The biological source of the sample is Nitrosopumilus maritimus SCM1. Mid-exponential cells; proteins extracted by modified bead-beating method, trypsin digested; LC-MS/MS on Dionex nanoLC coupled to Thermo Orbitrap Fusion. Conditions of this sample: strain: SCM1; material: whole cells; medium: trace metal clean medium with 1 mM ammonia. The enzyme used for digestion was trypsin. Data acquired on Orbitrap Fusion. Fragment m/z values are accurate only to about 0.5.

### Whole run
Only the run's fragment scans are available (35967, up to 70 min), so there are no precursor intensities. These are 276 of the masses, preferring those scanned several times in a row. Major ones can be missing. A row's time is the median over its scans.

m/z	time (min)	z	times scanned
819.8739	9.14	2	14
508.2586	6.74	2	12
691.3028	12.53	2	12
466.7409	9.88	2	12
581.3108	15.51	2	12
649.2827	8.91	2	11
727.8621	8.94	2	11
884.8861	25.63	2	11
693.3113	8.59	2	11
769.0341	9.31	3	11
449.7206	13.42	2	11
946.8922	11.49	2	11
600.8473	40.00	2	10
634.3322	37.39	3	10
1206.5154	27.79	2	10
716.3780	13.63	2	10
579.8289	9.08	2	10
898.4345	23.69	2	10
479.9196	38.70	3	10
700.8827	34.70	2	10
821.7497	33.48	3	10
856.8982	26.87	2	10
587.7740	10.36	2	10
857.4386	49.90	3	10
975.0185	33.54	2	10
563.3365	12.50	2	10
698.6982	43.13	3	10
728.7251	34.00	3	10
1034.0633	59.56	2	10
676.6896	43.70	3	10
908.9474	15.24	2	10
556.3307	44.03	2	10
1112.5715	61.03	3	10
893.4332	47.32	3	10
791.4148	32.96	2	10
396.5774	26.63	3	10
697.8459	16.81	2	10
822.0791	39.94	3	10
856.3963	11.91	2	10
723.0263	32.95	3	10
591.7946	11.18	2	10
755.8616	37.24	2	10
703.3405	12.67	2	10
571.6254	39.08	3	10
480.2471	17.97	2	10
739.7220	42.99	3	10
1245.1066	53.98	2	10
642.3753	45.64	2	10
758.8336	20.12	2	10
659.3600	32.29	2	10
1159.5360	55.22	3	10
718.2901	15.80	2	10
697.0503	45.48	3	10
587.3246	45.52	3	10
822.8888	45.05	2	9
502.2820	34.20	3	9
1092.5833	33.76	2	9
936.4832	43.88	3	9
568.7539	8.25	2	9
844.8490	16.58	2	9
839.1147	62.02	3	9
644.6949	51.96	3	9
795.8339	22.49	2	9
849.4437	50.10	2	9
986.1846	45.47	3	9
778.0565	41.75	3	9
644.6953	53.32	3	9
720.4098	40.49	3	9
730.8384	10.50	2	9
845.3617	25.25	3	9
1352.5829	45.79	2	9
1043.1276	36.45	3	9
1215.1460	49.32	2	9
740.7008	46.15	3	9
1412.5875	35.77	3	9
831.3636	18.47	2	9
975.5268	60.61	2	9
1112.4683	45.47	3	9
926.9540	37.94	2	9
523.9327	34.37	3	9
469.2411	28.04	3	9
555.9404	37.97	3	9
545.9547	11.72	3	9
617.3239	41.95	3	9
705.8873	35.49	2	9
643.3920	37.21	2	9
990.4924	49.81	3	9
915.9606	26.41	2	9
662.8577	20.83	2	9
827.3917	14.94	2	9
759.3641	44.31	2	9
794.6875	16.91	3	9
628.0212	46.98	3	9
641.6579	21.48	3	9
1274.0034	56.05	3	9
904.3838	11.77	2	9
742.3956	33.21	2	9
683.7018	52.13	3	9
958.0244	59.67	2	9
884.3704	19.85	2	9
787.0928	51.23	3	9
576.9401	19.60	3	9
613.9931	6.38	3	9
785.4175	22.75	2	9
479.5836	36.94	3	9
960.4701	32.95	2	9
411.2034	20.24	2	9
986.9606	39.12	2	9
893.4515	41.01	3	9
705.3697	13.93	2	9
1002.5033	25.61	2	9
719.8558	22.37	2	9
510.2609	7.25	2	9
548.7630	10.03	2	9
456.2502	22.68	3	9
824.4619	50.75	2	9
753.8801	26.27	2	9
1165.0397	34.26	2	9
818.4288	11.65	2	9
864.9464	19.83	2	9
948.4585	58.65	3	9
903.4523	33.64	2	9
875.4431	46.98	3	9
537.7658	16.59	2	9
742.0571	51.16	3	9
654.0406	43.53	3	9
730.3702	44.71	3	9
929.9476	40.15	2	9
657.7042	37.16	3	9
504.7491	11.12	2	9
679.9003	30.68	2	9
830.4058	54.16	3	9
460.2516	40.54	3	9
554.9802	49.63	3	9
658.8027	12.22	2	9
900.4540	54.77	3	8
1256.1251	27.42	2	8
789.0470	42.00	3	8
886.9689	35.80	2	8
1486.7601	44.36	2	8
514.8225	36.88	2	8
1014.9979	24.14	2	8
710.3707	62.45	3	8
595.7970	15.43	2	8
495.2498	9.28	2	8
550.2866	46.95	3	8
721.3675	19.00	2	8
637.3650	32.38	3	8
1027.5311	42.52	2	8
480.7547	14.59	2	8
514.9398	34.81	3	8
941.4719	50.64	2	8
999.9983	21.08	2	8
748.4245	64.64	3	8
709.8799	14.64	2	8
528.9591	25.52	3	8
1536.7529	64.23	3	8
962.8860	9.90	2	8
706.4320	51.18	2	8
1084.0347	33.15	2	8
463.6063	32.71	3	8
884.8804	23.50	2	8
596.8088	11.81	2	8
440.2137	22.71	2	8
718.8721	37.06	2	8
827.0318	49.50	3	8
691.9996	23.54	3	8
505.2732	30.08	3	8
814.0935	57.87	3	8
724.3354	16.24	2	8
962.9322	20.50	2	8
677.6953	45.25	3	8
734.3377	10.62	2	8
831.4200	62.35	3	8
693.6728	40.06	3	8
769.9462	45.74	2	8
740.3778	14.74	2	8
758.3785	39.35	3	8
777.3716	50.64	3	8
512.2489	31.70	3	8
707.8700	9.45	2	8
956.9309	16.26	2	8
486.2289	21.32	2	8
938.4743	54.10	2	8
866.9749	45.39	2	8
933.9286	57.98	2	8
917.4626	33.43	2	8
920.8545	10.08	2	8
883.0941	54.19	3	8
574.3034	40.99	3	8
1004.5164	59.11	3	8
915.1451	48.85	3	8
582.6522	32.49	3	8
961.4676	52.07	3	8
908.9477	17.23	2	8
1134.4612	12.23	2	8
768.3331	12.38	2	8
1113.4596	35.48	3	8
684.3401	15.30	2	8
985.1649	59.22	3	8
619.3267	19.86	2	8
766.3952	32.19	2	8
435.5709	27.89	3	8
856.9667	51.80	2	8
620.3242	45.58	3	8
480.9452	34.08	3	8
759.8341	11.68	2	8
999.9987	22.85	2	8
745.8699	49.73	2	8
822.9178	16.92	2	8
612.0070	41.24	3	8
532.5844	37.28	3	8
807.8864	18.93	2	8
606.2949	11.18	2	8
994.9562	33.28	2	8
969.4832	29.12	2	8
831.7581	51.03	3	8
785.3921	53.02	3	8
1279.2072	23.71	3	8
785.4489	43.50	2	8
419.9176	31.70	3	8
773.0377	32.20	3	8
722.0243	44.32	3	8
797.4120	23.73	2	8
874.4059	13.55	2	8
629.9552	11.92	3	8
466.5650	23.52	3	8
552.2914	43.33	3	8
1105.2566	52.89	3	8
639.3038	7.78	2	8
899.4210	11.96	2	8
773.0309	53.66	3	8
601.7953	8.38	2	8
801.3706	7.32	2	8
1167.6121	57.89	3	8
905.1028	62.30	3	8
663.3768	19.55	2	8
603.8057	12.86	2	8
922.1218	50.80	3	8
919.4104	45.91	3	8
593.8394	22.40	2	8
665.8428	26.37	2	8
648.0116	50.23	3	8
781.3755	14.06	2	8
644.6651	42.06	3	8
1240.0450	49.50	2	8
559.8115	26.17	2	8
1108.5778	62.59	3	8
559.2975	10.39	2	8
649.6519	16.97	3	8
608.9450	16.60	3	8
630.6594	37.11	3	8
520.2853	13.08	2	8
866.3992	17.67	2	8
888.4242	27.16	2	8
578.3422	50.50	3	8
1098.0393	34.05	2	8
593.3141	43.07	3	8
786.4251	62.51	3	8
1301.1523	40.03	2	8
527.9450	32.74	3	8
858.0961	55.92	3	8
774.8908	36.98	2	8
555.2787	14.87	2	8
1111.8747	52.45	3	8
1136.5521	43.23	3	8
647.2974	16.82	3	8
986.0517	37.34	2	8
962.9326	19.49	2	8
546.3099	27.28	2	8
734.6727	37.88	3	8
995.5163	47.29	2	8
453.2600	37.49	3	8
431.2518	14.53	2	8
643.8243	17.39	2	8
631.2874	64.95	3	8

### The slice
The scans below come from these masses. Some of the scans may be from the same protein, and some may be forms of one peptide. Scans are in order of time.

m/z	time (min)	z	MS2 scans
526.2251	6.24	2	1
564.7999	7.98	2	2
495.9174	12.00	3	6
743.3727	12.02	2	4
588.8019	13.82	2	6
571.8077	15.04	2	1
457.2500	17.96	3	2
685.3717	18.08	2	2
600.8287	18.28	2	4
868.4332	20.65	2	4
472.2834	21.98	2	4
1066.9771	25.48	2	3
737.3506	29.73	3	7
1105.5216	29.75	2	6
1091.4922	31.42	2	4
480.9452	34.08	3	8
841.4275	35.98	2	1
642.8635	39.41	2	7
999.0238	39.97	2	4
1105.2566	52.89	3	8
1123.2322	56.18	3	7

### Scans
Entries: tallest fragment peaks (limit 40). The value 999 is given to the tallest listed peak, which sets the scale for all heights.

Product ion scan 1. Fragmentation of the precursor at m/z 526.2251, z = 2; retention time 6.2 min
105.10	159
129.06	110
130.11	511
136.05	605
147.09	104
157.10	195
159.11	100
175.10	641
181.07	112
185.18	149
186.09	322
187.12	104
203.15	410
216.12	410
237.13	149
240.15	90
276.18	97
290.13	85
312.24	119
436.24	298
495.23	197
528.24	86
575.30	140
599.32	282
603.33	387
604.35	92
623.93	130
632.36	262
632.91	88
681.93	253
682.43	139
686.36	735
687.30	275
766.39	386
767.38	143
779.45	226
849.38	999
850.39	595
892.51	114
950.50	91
Proposed peptides:
1) TTYSYC[Carbamidomethyl]EK (almost certain, 99%)
Source protein: Uncharacterized protein (Nmar_1255, A9A1H2)
Identified fragments:
105.10	159	?
129.06	110	y1-H2O
130.11	511	y1-NH3
136.05	605	imm(Y)
147.09	104	y1
157.10	195	?
159.11	100	?
175.10	641	a2
181.07	112	?
185.18	149	b2-H2O
186.09	322	?
187.12	104	?
203.15	410	b2
216.12	410	?
237.13	149	?
240.15	90	?
276.18	97	y2
290.13	85	?
312.24	119	?
436.24	298	y3
495.23	197	?
528.24	86	?
575.30	140	?
599.32	282	y4
603.33	387	?
604.35	92	?
623.93	130	?
632.36	262	?
632.91	88	?
681.93	253	?
682.43	139	?
686.36	735	y5
687.30	275	y5 iso1
766.39	386	?
767.38	143	?
779.45	226	?
849.38	999	y6
850.39	595	y6 iso1
892.51	114	?
950.50	91	y7

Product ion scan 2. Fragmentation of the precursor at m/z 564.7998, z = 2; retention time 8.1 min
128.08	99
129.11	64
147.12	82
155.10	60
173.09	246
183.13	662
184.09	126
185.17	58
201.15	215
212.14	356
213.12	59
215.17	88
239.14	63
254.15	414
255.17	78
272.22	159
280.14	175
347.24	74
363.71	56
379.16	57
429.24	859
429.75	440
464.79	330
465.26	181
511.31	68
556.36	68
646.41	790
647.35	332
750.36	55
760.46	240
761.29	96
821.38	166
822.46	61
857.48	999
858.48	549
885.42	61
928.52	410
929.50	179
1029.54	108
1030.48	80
Proposed peptides:
1) VTAPNPSDTVK (almost certain, 99%)
Source protein: Cobalamin (Vitamin B12) biosynthesis CbiG protein (Nmar_0082, A9A121)
Identified fragments:
128.08	99	?
129.11	64	?
147.12	82	y1
155.10	60	?
173.09	246	a2
183.13	662	b2-H2O
184.09	126	?
185.17	58	?
201.15	215	b2
212.14	356	?
213.12	59	?
215.17	88	?
239.14	63	?
254.15	414	b3-H2O
255.17	78	?
272.22	159	b3
280.14	175	?
347.24	74	y3
363.71	56	?
379.16	57	?
429.24	859	y8 2+
429.75	440	?
464.79	330	y9 2+
465.26	181	b5-H2O
511.31	68	?
556.36	68	?
646.41	790	y6
647.35	332	y6 iso1
750.36	55	?
760.46	240	y7
761.29	96	y7 iso1
821.38	166	?
822.46	61	?
857.48	999	y8
858.48	549	y8 iso1
885.42	61	?
928.52	410	y9
929.50	179	y9 iso1
1029.54	108	y10
1030.48	80	y10 iso1

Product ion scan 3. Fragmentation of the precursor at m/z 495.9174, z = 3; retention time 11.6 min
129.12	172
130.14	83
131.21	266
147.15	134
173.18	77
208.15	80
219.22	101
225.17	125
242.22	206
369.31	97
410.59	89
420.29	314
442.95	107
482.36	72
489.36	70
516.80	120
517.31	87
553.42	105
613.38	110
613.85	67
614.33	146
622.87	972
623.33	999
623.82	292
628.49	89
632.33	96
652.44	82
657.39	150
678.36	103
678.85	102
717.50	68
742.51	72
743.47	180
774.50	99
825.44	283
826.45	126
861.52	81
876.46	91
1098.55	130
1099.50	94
Proposed peptides:
1) IQPDRPFPDTGDK (almost certain, 99%)
Source protein: Exosome complex component Rrp42 (rrp42, A9A5D0)
Identified fragments:
129.12	172	y1-H2O
130.14	83	?
131.21	266	?
147.15	134	y1
173.18	77	?
208.15	80	?
219.22	101	?
225.17	125	b2-NH3
242.22	206	b2
369.31	97	?
410.59	89	?
420.29	314	y4
442.95	107	?
482.36	72	?
489.36	70	?
516.80	120	y9 2+
517.31	87	?
553.42	105	?
613.38	110	?
613.85	67	y11-H2O 2+
614.33	146	?
622.87	972	y11 2+
623.33	999	?
623.82	292	?
628.49	89	?
632.33	96	y6
652.44	82	?
657.39	150	?
678.36	103	?
678.85	102	?
717.50	68	?
742.51	72	?
743.47	180	?
774.50	99	?
825.44	283	?
826.45	126	?
861.52	81	?
876.46	91	y8
1098.55	130	?
1099.50	94	?

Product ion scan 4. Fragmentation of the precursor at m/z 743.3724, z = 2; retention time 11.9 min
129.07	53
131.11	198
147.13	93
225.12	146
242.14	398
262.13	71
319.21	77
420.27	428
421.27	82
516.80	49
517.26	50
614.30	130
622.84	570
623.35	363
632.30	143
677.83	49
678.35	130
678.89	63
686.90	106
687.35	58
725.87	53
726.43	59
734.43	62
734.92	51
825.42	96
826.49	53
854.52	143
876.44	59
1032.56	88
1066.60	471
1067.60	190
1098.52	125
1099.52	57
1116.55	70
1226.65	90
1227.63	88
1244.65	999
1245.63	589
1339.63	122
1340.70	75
Same neutral mass as scan 3, in a different charge state and at about the same time. Recurring here: that scan's b2, y1, y4, y6, y8, y9 2+ and y11 2+.
Proposed peptides:
1) IQPDRPFPDTGDK (almost certain, 99%)
Source protein: Exosome complex component Rrp42 (rrp42, A9A5D0)
Identified fragments:
129.07	53	y1-H2O
131.11	198	?
147.13	93	y1
225.12	146	b2-NH3
242.14	398	b2
262.13	71	y2
319.21	77	y3
420.27	428	y4
421.27	82	y4 iso1
516.80	49	y9 2+
517.26	50	y5-H2O
614.30	130	y6-H2O
622.84	570	y11 2+
623.35	363	?
632.30	143	y6
677.83	49	y12-H2O 2+
678.35	130	?
678.89	63	?
686.90	106	y12 2+
687.35	58	?
725.87	53	?
726.43	59	?
734.43	62	p-H2O 2+
734.92	51	?
825.42	96	?
826.49	53	?
854.52	143	b7
876.44	59	y8
1032.56	88	y9
1066.60	471	b9
1067.60	190	b9 iso1
1098.52	125	?
1099.52	57	?
1116.55	70	?
1226.65	90	y11-H2O
1227.63	88	?
1244.65	999	y11
1245.63	589	y11 iso1
1339.63	122	b12
1340.70	75	b12 iso1

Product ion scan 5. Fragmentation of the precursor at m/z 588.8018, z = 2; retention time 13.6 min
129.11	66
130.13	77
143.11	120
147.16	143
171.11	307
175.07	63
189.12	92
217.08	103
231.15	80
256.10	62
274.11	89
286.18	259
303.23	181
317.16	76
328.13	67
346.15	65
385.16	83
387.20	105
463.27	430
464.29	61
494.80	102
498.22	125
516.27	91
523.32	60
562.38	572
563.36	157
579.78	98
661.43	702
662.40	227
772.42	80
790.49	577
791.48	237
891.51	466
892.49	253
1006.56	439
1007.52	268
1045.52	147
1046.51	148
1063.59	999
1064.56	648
Proposed peptides:
1) LGDTEVVC[Carbamidomethyl]GVK (almost certain, 99%)
Source protein: Exosome complex component Rrp42 (rrp42, A9A5D0)
Identified fragments:
129.11	66	y1-H2O
130.13	77	y1-NH3
143.11	120	a2
147.16	143	y1
171.11	307	b2
175.07	63	?
189.12	92	?
217.08	103	?
231.15	80	?
256.10	62	?
274.11	89	?
286.18	259	b3
303.23	181	y3
317.16	76	?
328.13	67	?
346.15	65	?
385.16	83	?
387.20	105	b4
463.27	430	y4
464.29	61	y4 iso1
494.80	102	y9-H2O 2+
498.22	125	b5-H2O
516.27	91	b5
523.32	60	y10-H2O 2+
562.38	572	y5
563.36	157	y5 iso1
579.78	98	p-H2O 2+
661.43	702	y6
662.40	227	y6 iso1
772.42	80	y7-H2O
790.49	577	y7
791.48	237	y7 iso1
891.51	466	y8
892.49	253	y8 iso1
1006.56	439	y9
1007.52	268	y9 iso1
1045.52	147	y10-H2O
1046.51	148	y10-NH3
1063.59	999	y10
1064.56	648	y10 iso1

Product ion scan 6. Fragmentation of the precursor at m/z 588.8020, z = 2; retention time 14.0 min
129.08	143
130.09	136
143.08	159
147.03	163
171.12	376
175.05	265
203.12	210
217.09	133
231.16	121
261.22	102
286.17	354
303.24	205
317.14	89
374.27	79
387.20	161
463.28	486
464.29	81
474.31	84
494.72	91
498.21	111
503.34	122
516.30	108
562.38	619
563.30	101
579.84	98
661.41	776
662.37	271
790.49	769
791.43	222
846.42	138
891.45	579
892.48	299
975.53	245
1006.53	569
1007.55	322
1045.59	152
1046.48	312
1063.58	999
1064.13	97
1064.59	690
Same precursor as scan 5 and at about the same time. Shared peaks include scan 5's y3, y4, y5, y6, y7, y8, y9 and y10.
Proposed peptides:
1) LGDTEVVC[Carbamidomethyl]GVK (almost certain, 99%)
Source protein: Exosome complex component Rrp42 (rrp42, A9A5D0)
Identified fragments:
129.08	143	y1-H2O
130.09	136	?
143.08	159	a2
147.03	163	y1
171.12	376	b2
175.05	265	?
203.12	210	?
217.09	133	?
231.16	121	?
261.22	102	?
286.17	354	b3
303.24	205	y3
317.14	89	?
374.27	79	?
387.20	161	b4
463.28	486	y4
464.29	81	y4 iso1
474.31	84	?
494.72	91	?
498.21	111	b5-H2O
503.34	122	?
516.30	108	b5
562.38	619	y5
563.30	101	y5 iso1
579.84	98	p-H2O 2+
661.41	776	y6
662.37	271	y6 iso1
790.49	769	y7
791.43	222	y7 iso1
846.42	138	a8
891.45	579	y8
892.48	299	y8 iso1
975.53	245	?
1006.53	569	y9
1007.55	322	y9 iso1
1045.59	152	y10-H2O
1046.48	312	y10-NH3
1063.58	999	y10
1064.13	97	?
1064.59	690	?

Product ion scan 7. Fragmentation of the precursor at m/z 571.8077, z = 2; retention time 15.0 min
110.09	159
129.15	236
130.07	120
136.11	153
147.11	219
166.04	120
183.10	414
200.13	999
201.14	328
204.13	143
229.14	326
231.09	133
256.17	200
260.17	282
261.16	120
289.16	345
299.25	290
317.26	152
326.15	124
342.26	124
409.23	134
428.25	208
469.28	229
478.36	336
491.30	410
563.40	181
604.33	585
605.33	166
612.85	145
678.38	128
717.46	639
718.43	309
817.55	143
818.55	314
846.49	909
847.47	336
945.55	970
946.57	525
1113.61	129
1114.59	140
Proposed peptides:
1) TSHTVIDELK (highly likely, 90%)
Source protein: Exosome complex component Rrp42 (rrp42, A9A5D0)
Identified fragments:
110.09	159	imm(H)
129.15	236	y1-H2O
130.07	120	?
136.11	153	?
147.11	219	y1
166.04	120	?
183.10	414	?
200.13	999	?
201.14	328	?
204.13	143	?
229.14	326	?
231.09	133	?
256.17	200	?
260.17	282	y2
261.16	120	?
289.16	345	?
299.25	290	?
317.26	152	?
326.15	124	b3
342.26	124	?
409.23	134	b4-H2O or y7 2+
428.25	208	?
469.28	229	?
478.36	336	?
491.30	410	?
563.40	181	?
604.33	585	?
605.33	166	?
612.85	145	?
678.38	128	?
717.46	639	?
718.43	309	?
817.55	143	y7
818.55	314	?
846.49	909	?
847.47	336	?
945.55	970	?
946.57	525	?
1113.61	129	?
1114.59	140	?

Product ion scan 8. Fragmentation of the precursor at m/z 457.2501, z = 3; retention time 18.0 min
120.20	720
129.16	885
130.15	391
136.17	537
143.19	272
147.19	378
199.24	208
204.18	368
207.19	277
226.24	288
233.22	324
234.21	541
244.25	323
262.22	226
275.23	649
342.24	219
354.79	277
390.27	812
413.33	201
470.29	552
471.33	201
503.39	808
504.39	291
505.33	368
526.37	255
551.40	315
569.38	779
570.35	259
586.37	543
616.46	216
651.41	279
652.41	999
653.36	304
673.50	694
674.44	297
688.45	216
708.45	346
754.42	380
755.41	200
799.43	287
Proposed peptides:
1) KPEDVQGLIDAGK (almost certain, 99%)
Source protein: Cobalamin (Vitamin B12) biosynthesis CbiG protein (Nmar_0082, A9A121)
Identified fragments:
120.20	720	?
129.16	885	y1-H2O
130.15	391	?
136.17	537	?
143.19	272	?
147.19	378	y1
199.24	208	?
204.18	368	y2
207.19	277	?
226.24	288	b2
233.22	324	?
234.21	541	?
244.25	323	?
262.22	226	?
275.23	649	y3
342.24	219	?
354.79	277	?
390.27	812	y4
413.33	201	?
470.29	552	b4
471.33	201	b4 iso1
503.39	808	y5
504.39	291	y5 iso1
505.33	368	?
526.37	255	?
551.40	315	b5-H2O
569.38	779	b5
570.35	259	b5 iso1
586.37	543	?
616.46	216	y6
651.41	279	?
652.41	999	?
653.36	304	?
673.50	694	y7
674.44	297	y7 iso1
688.45	216	?
708.45	346	?
754.42	380	b7
755.41	200	b7 iso1
799.43	287	?

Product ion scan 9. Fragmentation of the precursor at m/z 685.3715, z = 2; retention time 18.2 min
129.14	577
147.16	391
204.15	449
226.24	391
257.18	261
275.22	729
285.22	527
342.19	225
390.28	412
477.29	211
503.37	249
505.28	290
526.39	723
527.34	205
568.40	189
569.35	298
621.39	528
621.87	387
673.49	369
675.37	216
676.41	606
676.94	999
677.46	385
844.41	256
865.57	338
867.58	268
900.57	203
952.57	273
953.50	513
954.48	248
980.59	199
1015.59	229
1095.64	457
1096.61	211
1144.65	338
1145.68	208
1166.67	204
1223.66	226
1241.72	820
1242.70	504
The same neutral mass as scan 8, at another charge and at about the same time. Shared peaks include scan 8's b2, b5, y1, y2, y3, y4, y5 and y7.
Proposed peptides:
1) KPEDVQGLIDAGK (almost certain, 99%)
Source protein: Cobalamin (Vitamin B12) biosynthesis CbiG protein (Nmar_0082, A9A121)
Identified fragments:
129.14	577	y1-H2O
147.16	391	y1
204.15	449	y2
226.24	391	b2
257.18	261	y3-H2O
275.22	729	y3
285.22	527	?
342.19	225	?
390.28	412	y4
477.29	211	?
503.37	249	y5
505.28	290	?
526.39	723	?
527.34	205	?
568.40	189	?
569.35	298	b5
621.39	528	y12 2+
621.87	387	?
673.49	369	y7
675.37	216	?
676.41	606	p-H2O 2+
676.94	999	?
677.46	385	?
844.41	256	?
865.57	338	?
867.58	268	b8
900.57	203	y9
952.57	273	a9
953.50	513	?
954.48	248	?
980.59	199	b9
1015.59	229	y10
1095.64	457	b10
1096.61	211	b10 iso1
1144.65	338	y11
1145.68	208	y11 iso1
1166.67	204	b11
1223.66	226	b12
1241.72	820	y12
1242.70	504	y12 iso1

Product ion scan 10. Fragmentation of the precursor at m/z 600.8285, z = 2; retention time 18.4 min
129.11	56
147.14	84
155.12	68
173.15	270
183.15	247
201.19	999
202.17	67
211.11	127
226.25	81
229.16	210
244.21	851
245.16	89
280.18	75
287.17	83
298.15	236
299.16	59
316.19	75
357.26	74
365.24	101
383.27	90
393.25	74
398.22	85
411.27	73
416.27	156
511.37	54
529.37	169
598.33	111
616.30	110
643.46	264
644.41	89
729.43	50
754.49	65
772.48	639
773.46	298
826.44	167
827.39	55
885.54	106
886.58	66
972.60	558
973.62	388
Proposed peptides:
1) EVSIETNAIPK (almost certain, 99%)
Source protein: Exosome complex component Rrp42 (rrp42, A9A5D0)
Identified fragments:
129.11	56	y1-H2O
147.14	84	y1
155.12	68	?
173.15	270	?
183.15	247	?
201.19	999	a2
202.17	67	?
211.11	127	b2-H2O
226.25	81	y2-H2O
229.16	210	b2
244.21	851	y2
245.16	89	?
280.18	75	?
287.17	83	?
298.15	236	b3-H2O
299.16	59	?
316.19	75	b3
357.26	74	y3
365.24	101	?
383.27	90	?
393.25	74	?
398.22	85	?
411.27	73	?
416.27	156	?
511.37	54	?
529.37	169	?
598.33	111	?
616.30	110	?
643.46	264	y6
644.41	89	y6 iso1
729.43	50	?
754.49	65	y7-H2O
772.48	639	y7
773.46	298	b7
826.44	167	b8-H2O
827.39	55	?
885.54	106	y8
886.58	66	y8 iso1
972.60	558	y9
973.62	388	y9 iso1

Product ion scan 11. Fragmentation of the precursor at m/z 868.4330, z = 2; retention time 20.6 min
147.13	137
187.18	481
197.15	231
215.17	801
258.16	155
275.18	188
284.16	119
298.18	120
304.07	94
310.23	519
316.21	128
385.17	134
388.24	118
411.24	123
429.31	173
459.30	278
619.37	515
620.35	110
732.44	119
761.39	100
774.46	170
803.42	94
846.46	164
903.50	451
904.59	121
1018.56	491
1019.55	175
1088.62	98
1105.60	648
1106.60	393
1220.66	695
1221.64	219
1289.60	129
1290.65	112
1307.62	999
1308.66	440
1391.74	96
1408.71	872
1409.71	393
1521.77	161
Proposed peptides:
1) ITITSDSDGNIC[Carbamidomethyl]ALQK (almost certain, 99%)
Source protein: Exosome complex component Rrp42 (rrp42, A9A5D0)
Identified fragments:
147.13	137	y1
187.18	481	a2
197.15	231	b2-H2O
215.17	801	b2
258.16	155	y2-NH3
275.18	188	y2
284.16	119	?
298.18	120	?
304.07	94	?
310.23	519	b3-H2O
316.21	128	?
385.17	134	?
388.24	118	y3
411.24	123	b4-H2O
429.31	173	b4
459.30	278	y4
619.37	515	y5
620.35	110	y5 iso1
732.44	119	y6
761.39	100	y14 2+
774.46	170	?
803.42	94	?
846.46	164	y7
903.50	451	y8
904.59	121	y8 iso1
1018.56	491	y9
1019.55	175	y9 iso1
1088.62	98	y10-NH3
1105.60	648	y10
1106.60	393	y10 iso1
1220.66	695	y11
1221.64	219	y11 iso1
1289.60	129	y12-H2O
1290.65	112	y12-H2O iso1
1307.62	999	y12
1308.66	440	y12 iso1
1391.74	96	?
1408.71	872	y13
1409.71	393	y13 iso1
1521.77	161	y14

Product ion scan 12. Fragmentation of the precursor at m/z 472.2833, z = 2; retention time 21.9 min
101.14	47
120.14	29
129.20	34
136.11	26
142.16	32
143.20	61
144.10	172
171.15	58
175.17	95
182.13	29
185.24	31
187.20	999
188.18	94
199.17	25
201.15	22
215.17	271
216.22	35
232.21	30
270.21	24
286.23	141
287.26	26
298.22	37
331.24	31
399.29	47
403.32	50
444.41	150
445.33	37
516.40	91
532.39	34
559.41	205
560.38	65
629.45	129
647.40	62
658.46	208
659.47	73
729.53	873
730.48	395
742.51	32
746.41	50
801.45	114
Proposed peptides:
1) TIAVDLVGR (almost certain, 99%)
Source protein: Cobalamin (Vitamin B12) biosynthesis CbiG protein (Nmar_0082, A9A121)
Identified fragments:
101.14	47	?
120.14	29	?
129.20	34	?
136.11	26	?
142.16	32	?
143.20	61	?
144.10	172	?
171.15	58	?
175.17	95	y1
182.13	29	?
185.24	31	?
187.20	999	a2
188.18	94	?
199.17	25	?
201.15	22	?
215.17	271	b2
216.22	35	?
232.21	30	y2
270.21	24	?
286.23	141	b3
287.26	26	?
298.22	37	?
331.24	31	y3
399.29	47	?
403.32	50	?
444.41	150	y4
445.33	37	y4 iso1
516.40	91	?
532.39	34	?
559.41	205	y5
560.38	65	y5 iso1
629.45	129	?
647.40	62	?
658.46	208	y6
659.47	73	y6 iso1
729.53	873	y7
730.48	395	y7 iso1
742.51	32	?
746.41	50	?
801.45	114	?

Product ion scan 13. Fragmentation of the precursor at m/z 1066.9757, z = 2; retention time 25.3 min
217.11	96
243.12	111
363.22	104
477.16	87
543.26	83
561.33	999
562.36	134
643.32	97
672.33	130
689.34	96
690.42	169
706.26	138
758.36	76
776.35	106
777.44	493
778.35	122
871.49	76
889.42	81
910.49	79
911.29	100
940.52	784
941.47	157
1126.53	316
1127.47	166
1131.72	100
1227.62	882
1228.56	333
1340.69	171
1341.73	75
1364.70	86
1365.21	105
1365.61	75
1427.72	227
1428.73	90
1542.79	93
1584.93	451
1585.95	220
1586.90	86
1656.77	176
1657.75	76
Proposed peptides:
1) FSNQNDSITWYSEPTSEK (almost certain, 99%)
Source protein: Cobalamin (Vitamin B12) biosynthesis CbiG protein (Nmar_0082, A9A121)
Identified fragments:
217.11	96	b2-H2O
243.12	111	?
363.22	104	y3
477.16	87	b4
543.26	83	y5-H2O
561.33	999	y5
562.36	134	y5 iso1
643.32	97	?
672.33	130	y6-H2O
689.34	96	b6-NH3
690.42	169	y6
706.26	138	b6
758.36	76	?
776.35	106	b7-NH3
777.44	493	y7
778.35	122	y7 iso1
871.49	76	?
889.42	81	b8-NH3
910.49	79	?
911.29	100	?
940.52	784	y8
941.47	157	y8 iso1
1126.53	316	y9
1127.47	166	y9 iso1
1131.72	100	?
1227.62	882	y10
1228.56	333	y10 iso1
1340.69	171	y11
1341.73	75	y11 iso1
1364.70	86	?
1365.21	105	?
1365.61	75	?
1427.72	227	y12
1428.73	90	y12 iso1
1542.79	93	y13
1584.93	451	?
1585.95	220	?
1586.90	86	?
1656.77	176	y14
1657.75	76	y14 iso1

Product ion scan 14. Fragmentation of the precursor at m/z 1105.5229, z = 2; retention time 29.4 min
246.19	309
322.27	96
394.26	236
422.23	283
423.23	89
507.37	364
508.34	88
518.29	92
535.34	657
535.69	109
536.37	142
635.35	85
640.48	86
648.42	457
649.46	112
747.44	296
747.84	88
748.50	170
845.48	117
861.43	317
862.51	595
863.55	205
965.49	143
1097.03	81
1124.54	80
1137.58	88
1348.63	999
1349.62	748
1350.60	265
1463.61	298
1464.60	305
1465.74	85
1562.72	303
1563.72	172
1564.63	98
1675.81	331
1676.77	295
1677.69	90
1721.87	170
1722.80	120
Proposed peptides:
1) IGNHIIVDPNGDEWASMDAR (highly likely, 90%)
Source protein: Exosome complex component Rrp42 (rrp42, A9A5D0)
Identified fragments:
246.19	309	y2
322.27	96	?
394.26	236	a4
422.23	283	b4
423.23	89	b4 iso1
507.37	364	a5
508.34	88	?
518.29	92	b5-NH3
535.34	657	b5
535.69	109	?
536.37	142	?
635.35	85	?
640.48	86	?
648.42	457	b6
649.46	112	b6 iso1
747.44	296	b7
747.84	88	?
748.50	170	?
845.48	117	b8-NH3
861.43	317	?
862.51	595	b8
863.55	205	b8 iso1
965.49	143	y8
1097.03	81	?
1124.54	80	?
1137.58	88	y10
1348.63	999	y12
1349.62	748	y12 iso1
1350.60	265	?
1463.61	298	y13
1464.60	305	y13 iso1
1465.74	85	?
1562.72	303	y14
1563.72	172	y14 iso1
1564.63	98	?
1675.81	331	y15
1676.77	295	y15 iso1
1677.69	90	?
1721.87	170	?
1722.80	120	?

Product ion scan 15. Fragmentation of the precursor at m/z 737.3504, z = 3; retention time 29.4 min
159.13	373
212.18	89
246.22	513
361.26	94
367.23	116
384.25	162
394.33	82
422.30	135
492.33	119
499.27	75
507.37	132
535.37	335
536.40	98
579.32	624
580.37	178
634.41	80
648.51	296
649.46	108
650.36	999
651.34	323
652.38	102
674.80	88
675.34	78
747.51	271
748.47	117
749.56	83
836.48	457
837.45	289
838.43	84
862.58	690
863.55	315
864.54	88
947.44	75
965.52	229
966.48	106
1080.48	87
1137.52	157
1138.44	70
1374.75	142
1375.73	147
The same neutral mass as scan 14, at another charge and at about the same time. Recurring here: scan 14's b4, b5, b6, b7, b8, y2, y8 and y10.
Proposed peptides:
1) IGNHIIVDPNGDEWASMDAR (almost certain, 99%)
Source protein: Exosome complex component Rrp42 (rrp42, A9A5D0)
Identified fragments:
159.13	373	imm(W)
212.18	89	?
246.22	513	y2
361.26	94	y3
367.23	116	?
384.25	162	?
394.33	82	a4
422.30	135	b4
492.33	119	y4
499.27	75	?
507.37	132	a5
535.37	335	b5
536.40	98	b5 iso1
579.32	624	y5
580.37	178	y5 iso1
634.41	80	?
648.51	296	b6
649.46	108	b6 iso1
650.36	999	y6
651.34	323	y6 iso1
652.38	102	?
674.80	88	y12 2+
675.34	78	?
747.51	271	b7
748.47	117	b7 iso1
749.56	83	?
836.48	457	y7
837.45	289	y7 iso1
838.43	84	?
862.58	690	b8
863.55	315	b8 iso1
864.54	88	?
947.44	75	y8-H2O
965.52	229	y8
966.48	106	y8 iso1
1080.48	87	y9
1137.52	157	y10
1138.44	70	y10 iso1
1374.75	142	b13
1375.73	147	b13 iso1

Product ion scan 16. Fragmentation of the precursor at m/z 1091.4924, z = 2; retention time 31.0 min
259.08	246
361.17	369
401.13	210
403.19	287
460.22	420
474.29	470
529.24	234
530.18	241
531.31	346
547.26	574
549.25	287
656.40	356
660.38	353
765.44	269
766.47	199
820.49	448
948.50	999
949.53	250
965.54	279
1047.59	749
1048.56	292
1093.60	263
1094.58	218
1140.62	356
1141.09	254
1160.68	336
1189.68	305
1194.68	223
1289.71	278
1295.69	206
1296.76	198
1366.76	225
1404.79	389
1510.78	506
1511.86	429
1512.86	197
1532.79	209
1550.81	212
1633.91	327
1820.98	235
Proposed peptides:
1) GGDDGFTQDEIVQC[Carbamidomethyl]GEISVR (almost certain, 99%)
Source protein: Exosome complex component Rrp42 (rrp42, A9A5D0)
Identified fragments:
259.08	246	?
361.17	369	y3
401.13	210	?
403.19	287	?
460.22	420	?
474.29	470	y4
529.24	234	?
530.18	241	?
531.31	346	b6-H2O
547.26	574	?
549.25	287	b6
656.40	356	?
660.38	353	y6
765.44	269	?
766.47	199	?
820.49	448	y7
948.50	999	y8
949.53	250	y8 iso1
965.54	279	?
1047.59	749	y9
1048.56	292	y9 iso1
1093.60	263	?
1094.58	218	?
1140.62	356	?
1141.09	254	?
1160.68	336	y10
1189.68	305	?
1194.68	223	?
1289.71	278	y11
1295.69	206	?
1296.76	198	?
1366.76	225	?
1404.79	389	y12
1510.78	506	?
1511.86	429	?
1512.86	197	?
1532.79	209	y13
1550.81	212	?
1633.91	327	y14
1820.98	235	y16-NH3

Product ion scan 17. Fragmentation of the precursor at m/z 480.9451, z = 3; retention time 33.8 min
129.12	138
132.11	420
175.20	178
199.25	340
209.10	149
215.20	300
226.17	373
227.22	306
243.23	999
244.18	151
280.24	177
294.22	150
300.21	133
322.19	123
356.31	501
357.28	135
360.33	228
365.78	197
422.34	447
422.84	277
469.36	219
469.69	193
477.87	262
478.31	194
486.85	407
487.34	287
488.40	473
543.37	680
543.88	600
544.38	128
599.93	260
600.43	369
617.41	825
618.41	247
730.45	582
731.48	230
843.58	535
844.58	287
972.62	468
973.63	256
Proposed peptides:
1) NQILELLEQGKR (almost certain, 99%)
Source protein: Exosome complex component Rrp42 (rrp42, A9A5D0)
Identified fragments:
129.12	138	?
132.11	420	?
175.20	178	y1
199.25	340	?
209.10	149	?
215.20	300	a2
226.17	373	b2-NH3
227.22	306	?
243.23	999	b2
244.18	151	?
280.24	177	?
294.22	150	?
300.21	133	?
322.19	123	?
356.31	501	b3 or b6 2+
357.28	135	?
360.33	228	y3
365.78	197	y6 2+
422.34	447	y7 2+
422.84	277	?
469.36	219	b4
469.69	193	?
477.87	262	?
478.31	194	?
486.85	407	y8 2+
487.34	287	?
488.40	473	y4
543.37	680	y9 2+
543.88	600	?
544.38	128	?
599.93	260	y10 2+
600.43	369	?
617.41	825	y5
618.41	247	y5 iso1
730.45	582	y6
731.48	230	y6 iso1
843.58	535	y7
844.58	287	y7 iso1
972.62	468	y8
973.63	256	y8 iso1

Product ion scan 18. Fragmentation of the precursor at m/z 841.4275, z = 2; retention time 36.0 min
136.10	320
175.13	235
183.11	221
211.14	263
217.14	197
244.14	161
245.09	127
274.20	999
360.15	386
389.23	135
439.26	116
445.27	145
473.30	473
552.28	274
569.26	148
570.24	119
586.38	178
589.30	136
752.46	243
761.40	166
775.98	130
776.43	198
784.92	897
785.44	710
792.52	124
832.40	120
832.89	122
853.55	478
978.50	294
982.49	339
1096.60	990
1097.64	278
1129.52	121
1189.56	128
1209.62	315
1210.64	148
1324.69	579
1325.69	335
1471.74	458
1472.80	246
Proposed peptides:
1) IPFDINETTVYDVR (almost certain, 99%)
Source protein: Uncharacterized protein (Nmar_1255, A9A1H2)
Identified fragments:
136.10	320	imm(Y)
175.13	235	y1
183.11	221	a2
211.14	263	b2
217.14	197	?
244.14	161	?
245.09	127	?
274.20	999	y2
360.15	386	?
389.23	135	y3
439.26	116	?
445.27	145	a4
473.30	473	b4
552.28	274	y4
569.26	148	?
570.24	119	?
586.38	178	b5
589.30	136	?
752.46	243	y6
761.40	166	?
775.98	130	y13-H2O 2+
776.43	198	?
784.92	897	y13 2+
785.44	710	?
792.52	124	?
832.40	120	p-H2O 2+
832.89	122	?
853.55	478	y7
978.50	294	?
982.49	339	y8
1096.60	990	y9
1097.64	278	y9 iso1
1129.52	121	?
1189.56	128	?
1209.62	315	y10
1210.64	148	y10 iso1
1324.69	579	y11
1325.69	335	y11 iso1
1471.74	458	y12
1472.80	246	y12 iso1

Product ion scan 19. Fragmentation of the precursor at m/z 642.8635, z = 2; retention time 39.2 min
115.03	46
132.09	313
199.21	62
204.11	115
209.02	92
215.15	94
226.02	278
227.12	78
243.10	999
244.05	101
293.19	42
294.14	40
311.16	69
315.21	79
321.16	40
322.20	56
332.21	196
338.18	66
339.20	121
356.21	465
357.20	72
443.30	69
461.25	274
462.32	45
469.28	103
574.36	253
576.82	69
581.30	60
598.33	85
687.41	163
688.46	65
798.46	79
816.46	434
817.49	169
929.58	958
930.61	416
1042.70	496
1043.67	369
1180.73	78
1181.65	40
Relative to scan 17, this peptide measures about 156.10 Da lighter. Shared peaks include that scan's b2 and b4. Moved by the same mass: scan 17's y3 to 204.11 (y2 here), y4 to 332.21 (y3 here), y5 to 461.25 (y4 here), y6 to 574.36 (y5 here), y7 to 687.41 (y6 here).
Proposed peptides:
1) NQILELLEQGK (almost certain, 99%)
Source protein: Exosome complex component Rrp42 (rrp42, A9A5D0)
Identified fragments:
115.03	46	?
132.09	313	?
199.21	62	?
204.11	115	y2
209.02	92	?
215.15	94	a2
226.02	278	b2-NH3
227.12	78	?
243.10	999	b2
244.05	101	?
293.19	42	?
294.14	40	?
311.16	69	?
315.21	79	y3-NH3
321.16	40	?
322.20	56	?
332.21	196	y3
338.18	66	b3-H2O
339.20	121	b3-NH3
356.21	465	b3
357.20	72	b3 iso1
443.30	69	y4-H2O
461.25	274	y4
462.32	45	y4 iso1
469.28	103	b4
574.36	253	y5
576.82	69	y10-H2O 2+
581.30	60	b5-NH3
598.33	85	b5
687.41	163	y6
688.46	65	y6 iso1
798.46	79	y7-H2O
816.46	434	y7
817.49	169	y7 iso1
929.58	958	y8
930.61	416	y8 iso1
1042.70	496	y9
1043.67	369	y9 iso1
1180.73	78	?
1181.65	40	?

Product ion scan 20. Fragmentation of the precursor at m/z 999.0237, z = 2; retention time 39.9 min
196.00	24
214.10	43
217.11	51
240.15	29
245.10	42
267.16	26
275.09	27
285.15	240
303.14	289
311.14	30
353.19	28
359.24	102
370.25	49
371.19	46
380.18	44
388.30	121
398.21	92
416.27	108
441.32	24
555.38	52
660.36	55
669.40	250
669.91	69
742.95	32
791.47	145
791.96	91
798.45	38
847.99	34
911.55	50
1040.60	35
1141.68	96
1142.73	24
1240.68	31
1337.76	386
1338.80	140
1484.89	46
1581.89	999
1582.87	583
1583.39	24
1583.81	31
Proposed peptides:
1) GSSAIPFPVTELENPVPSR (almost certain, 99%)
Source protein: Uncharacterized protein (Nmar_1255, A9A1H2)
Identified fragments:
196.00	24	?
214.10	43	b3-H2O
217.11	51	?
240.15	29	?
245.10	42	y2-NH3
267.16	26	?
275.09	27	a4
285.15	240	b4-H2O
303.14	289	b4
311.14	30	?
353.19	28	?
359.24	102	y3
370.25	49	?
371.19	46	?
380.18	44	?
388.30	121	a5
398.21	92	b5-H2O
416.27	108	b5
441.32	24	y4-NH3
555.38	52	y5
660.36	55	b7
669.40	250	y6
669.91	69	?
742.95	32	y13 2+
791.47	145	y14 2+
791.96	91	?
798.45	38	y7
847.99	34	y15 2+
911.55	50	y8
1040.60	35	y9
1141.68	96	y10
1142.73	24	y10 iso1
1240.68	31	y11
1337.76	386	y12
1338.80	140	y12 iso1
1484.89	46	y13
1581.89	999	y14
1582.87	583	y14 iso1
1583.39	24	?
1583.81	31	?

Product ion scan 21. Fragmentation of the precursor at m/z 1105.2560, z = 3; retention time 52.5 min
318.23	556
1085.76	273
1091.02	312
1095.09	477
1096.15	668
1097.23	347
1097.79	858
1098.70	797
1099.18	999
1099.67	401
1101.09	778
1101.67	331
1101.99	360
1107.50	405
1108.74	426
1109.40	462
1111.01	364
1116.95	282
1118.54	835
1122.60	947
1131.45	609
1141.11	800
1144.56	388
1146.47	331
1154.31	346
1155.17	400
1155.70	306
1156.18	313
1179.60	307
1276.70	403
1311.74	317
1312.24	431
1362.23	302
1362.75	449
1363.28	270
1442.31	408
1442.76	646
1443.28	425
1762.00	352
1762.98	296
Proposed peptides:
1) GLFIC[Carbamidomethyl]TAELLPLSHPTVETGPPGPEVIELAR (about even, 60%)
Source protein: Exosome complex component Rrp42 (rrp42, A9A5D0), if the peptide is right
Identified fragments:
318.23	556	b3
1085.76	273	?
1091.02	312	?
1095.09	477	?
1096.15	668	?
1097.23	347	?
1097.79	858	?
1098.70	797	?
1099.18	999	?
1099.67	401	?
1101.09	778	?
1101.67	331	?
1101.99	360	?
1107.50	405	?
1108.74	426	b21-H2O 2+
1109.40	462	?
1111.01	364	?
1116.95	282	?
1118.54	835	b10
1122.60	947	?
1131.45	609	?
1141.11	800	?
1144.56	388	?
1146.47	331	?
1154.31	346	?
1155.17	400	y22 2+
1155.70	306	?
1156.18	313	?
1179.60	307	?
1276.70	403	?
1311.74	317	y25 2+
1312.24	431	?
1362.23	302	y26 2+
1362.75	449	?
1363.28	270	?
1442.31	408	y27 2+
1442.76	646	?
1443.28	425	?
1762.00	352	y17
1762.98	296	y17 iso1

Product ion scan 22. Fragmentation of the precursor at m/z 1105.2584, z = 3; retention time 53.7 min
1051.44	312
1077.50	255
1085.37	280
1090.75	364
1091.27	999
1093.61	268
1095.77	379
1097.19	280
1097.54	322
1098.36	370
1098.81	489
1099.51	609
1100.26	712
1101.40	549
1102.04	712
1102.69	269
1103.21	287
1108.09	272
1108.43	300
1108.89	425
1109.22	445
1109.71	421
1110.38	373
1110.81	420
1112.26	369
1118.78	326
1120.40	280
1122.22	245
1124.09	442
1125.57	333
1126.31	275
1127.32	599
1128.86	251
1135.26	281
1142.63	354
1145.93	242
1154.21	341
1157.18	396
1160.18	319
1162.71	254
Proposed peptides:
1) GLFIC[Carbamidomethyl]TAELLPLSHPTVETGPPGPEVIELAR (about even, 60%)
Source protein: Exosome complex component Rrp42 (rrp42, A9A5D0), if the peptide is right
Identified fragments:
1051.44	312	?
1077.50	255	?
1085.37	280	?
1090.75	364	?
1091.27	999	?
1093.61	268	?
1095.77	379	?
1097.19	280	?
1097.54	322	?
1098.36	370	?
1098.81	489	y21 2+
1099.51	609	p-H2O 3+
1100.26	712	?
1101.40	549	?
1102.04	712	?
1102.69	269	?
1103.21	287	?
1108.09	272	?
1108.43	300	?
1108.89	425	?
1109.22	445	?
1109.71	421	?
1110.38	373	?
1110.81	420	?
1112.26	369	?
1118.78	326	?
1120.40	280	?
1122.22	245	?
1124.09	442	?
1125.57	333	?
1126.31	275	?
1127.32	599	?
1128.86	251	?
1135.26	281	?
1142.63	354	?
1145.93	242	?
1154.21	341	?
1157.18	396	?
1160.18	319	?
1162.71	254	?

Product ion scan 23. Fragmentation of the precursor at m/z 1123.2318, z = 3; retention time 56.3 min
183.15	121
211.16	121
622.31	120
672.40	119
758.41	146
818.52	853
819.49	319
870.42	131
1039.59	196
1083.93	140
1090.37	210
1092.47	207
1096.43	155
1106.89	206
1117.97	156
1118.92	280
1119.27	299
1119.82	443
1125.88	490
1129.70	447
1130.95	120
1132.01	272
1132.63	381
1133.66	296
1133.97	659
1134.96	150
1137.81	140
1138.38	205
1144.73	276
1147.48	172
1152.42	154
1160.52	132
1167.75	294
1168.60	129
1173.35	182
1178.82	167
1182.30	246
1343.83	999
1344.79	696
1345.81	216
Proposed peptides:
1) WNWVDDAPALVEGEEVDVPITTIPVSVTMGK (about even, 60%)
Source protein: Exosome complex component Rrp42 (rrp42, A9A5D0), if the peptide is right
Identified fragments:
183.15	121	?
211.16	121	?
622.31	120	y6
672.40	119	y13 2+
758.41	146	?
818.52	853	y8
819.49	319	y8 iso1
870.42	131	b7-NH3
1039.59	196	?
1083.93	140	?
1090.37	210	?
1092.47	207	?
1096.43	155	?
1106.89	206	?
1117.97	156	?
1118.92	280	?
1119.27	299	?
1119.82	443	?
1125.88	490	?
1129.70	447	?
1130.95	120	?
1132.01	272	?
1132.63	381	?
1133.66	296	?
1133.97	659	y11
1134.96	150	y11 iso1
1137.81	140	?
1138.38	205	?
1144.73	276	?
1147.48	172	?
1152.42	154	?
1160.52	132	?
1167.75	294	?
1168.60	129	?
1173.35	182	?
1178.82	167	?
1182.30	246	?
1343.83	999	y13
1344.79	696	y13 iso1
1345.81	216	?

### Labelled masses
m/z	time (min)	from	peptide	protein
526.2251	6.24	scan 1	TTYSYC[Carbamidomethyl]EK	Uncharacterized protein (A9A1H2)
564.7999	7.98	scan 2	VTAPNPSDTVK	Cobalamin (Vitamin B12) biosynthesis CbiG protein (A9A121)
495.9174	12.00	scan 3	IQPDRPFPDTGDK	rrp42
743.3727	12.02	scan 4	IQPDRPFPDTGDK	rrp42
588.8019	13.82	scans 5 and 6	LGDTEVVC[Carbamidomethyl]GVK	rrp42
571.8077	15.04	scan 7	TSHTVIDELK	rrp42
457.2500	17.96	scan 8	KPEDVQGLIDAGK	Cobalamin (Vitamin B12) biosynthesis CbiG protein (A9A121)
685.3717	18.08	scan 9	KPEDVQGLIDAGK	Cobalamin (Vitamin B12) biosynthesis CbiG protein (A9A121)
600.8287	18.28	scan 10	EVSIETNAIPK	rrp42
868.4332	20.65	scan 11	ITITSDSDGNIC[Carbamidomethyl]ALQK	rrp42
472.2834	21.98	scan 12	TIAVDLVGR	Cobalamin (Vitamin B12) biosynthesis CbiG protein (A9A121)
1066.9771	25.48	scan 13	FSNQNDSITWYSEPTSEK	Cobalamin (Vitamin B12) biosynthesis CbiG protein (A9A121)
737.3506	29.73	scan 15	IGNHIIVDPNGDEWASMDAR	rrp42
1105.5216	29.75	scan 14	IGNHIIVDPNGDEWASMDAR	rrp42
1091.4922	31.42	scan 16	GGDDGFTQDEIVQC[Carbamidomethyl]GEISVR	rrp42
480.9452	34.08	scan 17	NQILELLEQGKR	rrp42
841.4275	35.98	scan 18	IPFDINETTVYDVR	Uncharacterized protein (A9A1H2)
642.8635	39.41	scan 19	NQILELLEQGK	rrp42
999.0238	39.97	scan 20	GSSAIPFPVTELENPVPSR	Uncharacterized protein (A9A1H2)
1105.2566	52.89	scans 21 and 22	GLFIC[Carbamidomethyl]TAELLPLSHPTVETGPPGPEVIELAR (uncertain)	rrp42, if the peptide is right
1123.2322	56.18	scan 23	WNWVDDAPALVEGEEVDVPITTIPVSVTMGK (uncertain)	rrp42, if the peptide is right

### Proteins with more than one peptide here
- Scans 1, 18 and 20: 3 peptides of Uncharacterized protein (Nmar_1255, A9A1H2). These scans cover residues 35-42, 68-86 and 161-174 of its 219 residues.
- Scans 2, 8, 9, 12 and 13: 4 peptides of Cobalamin (Vitamin B12) biosynthesis CbiG protein (Nmar_0082, A9A121). These scans cover residues 35-52, 136-144, 270-282 and 299-309 of its 350 residues.
- Scans 3, 4, 5, 6, 7, 10, 11, 14, 15, 16, 17 and 19: 9 peptides of Exosome complex component Rrp42 (rrp42, A9A5D0). These scans cover residues 2-11, 13-24, 35-45, 54-77 and 200-255 of its 272 residues. Scans 21, 22 and 23 may belong here too.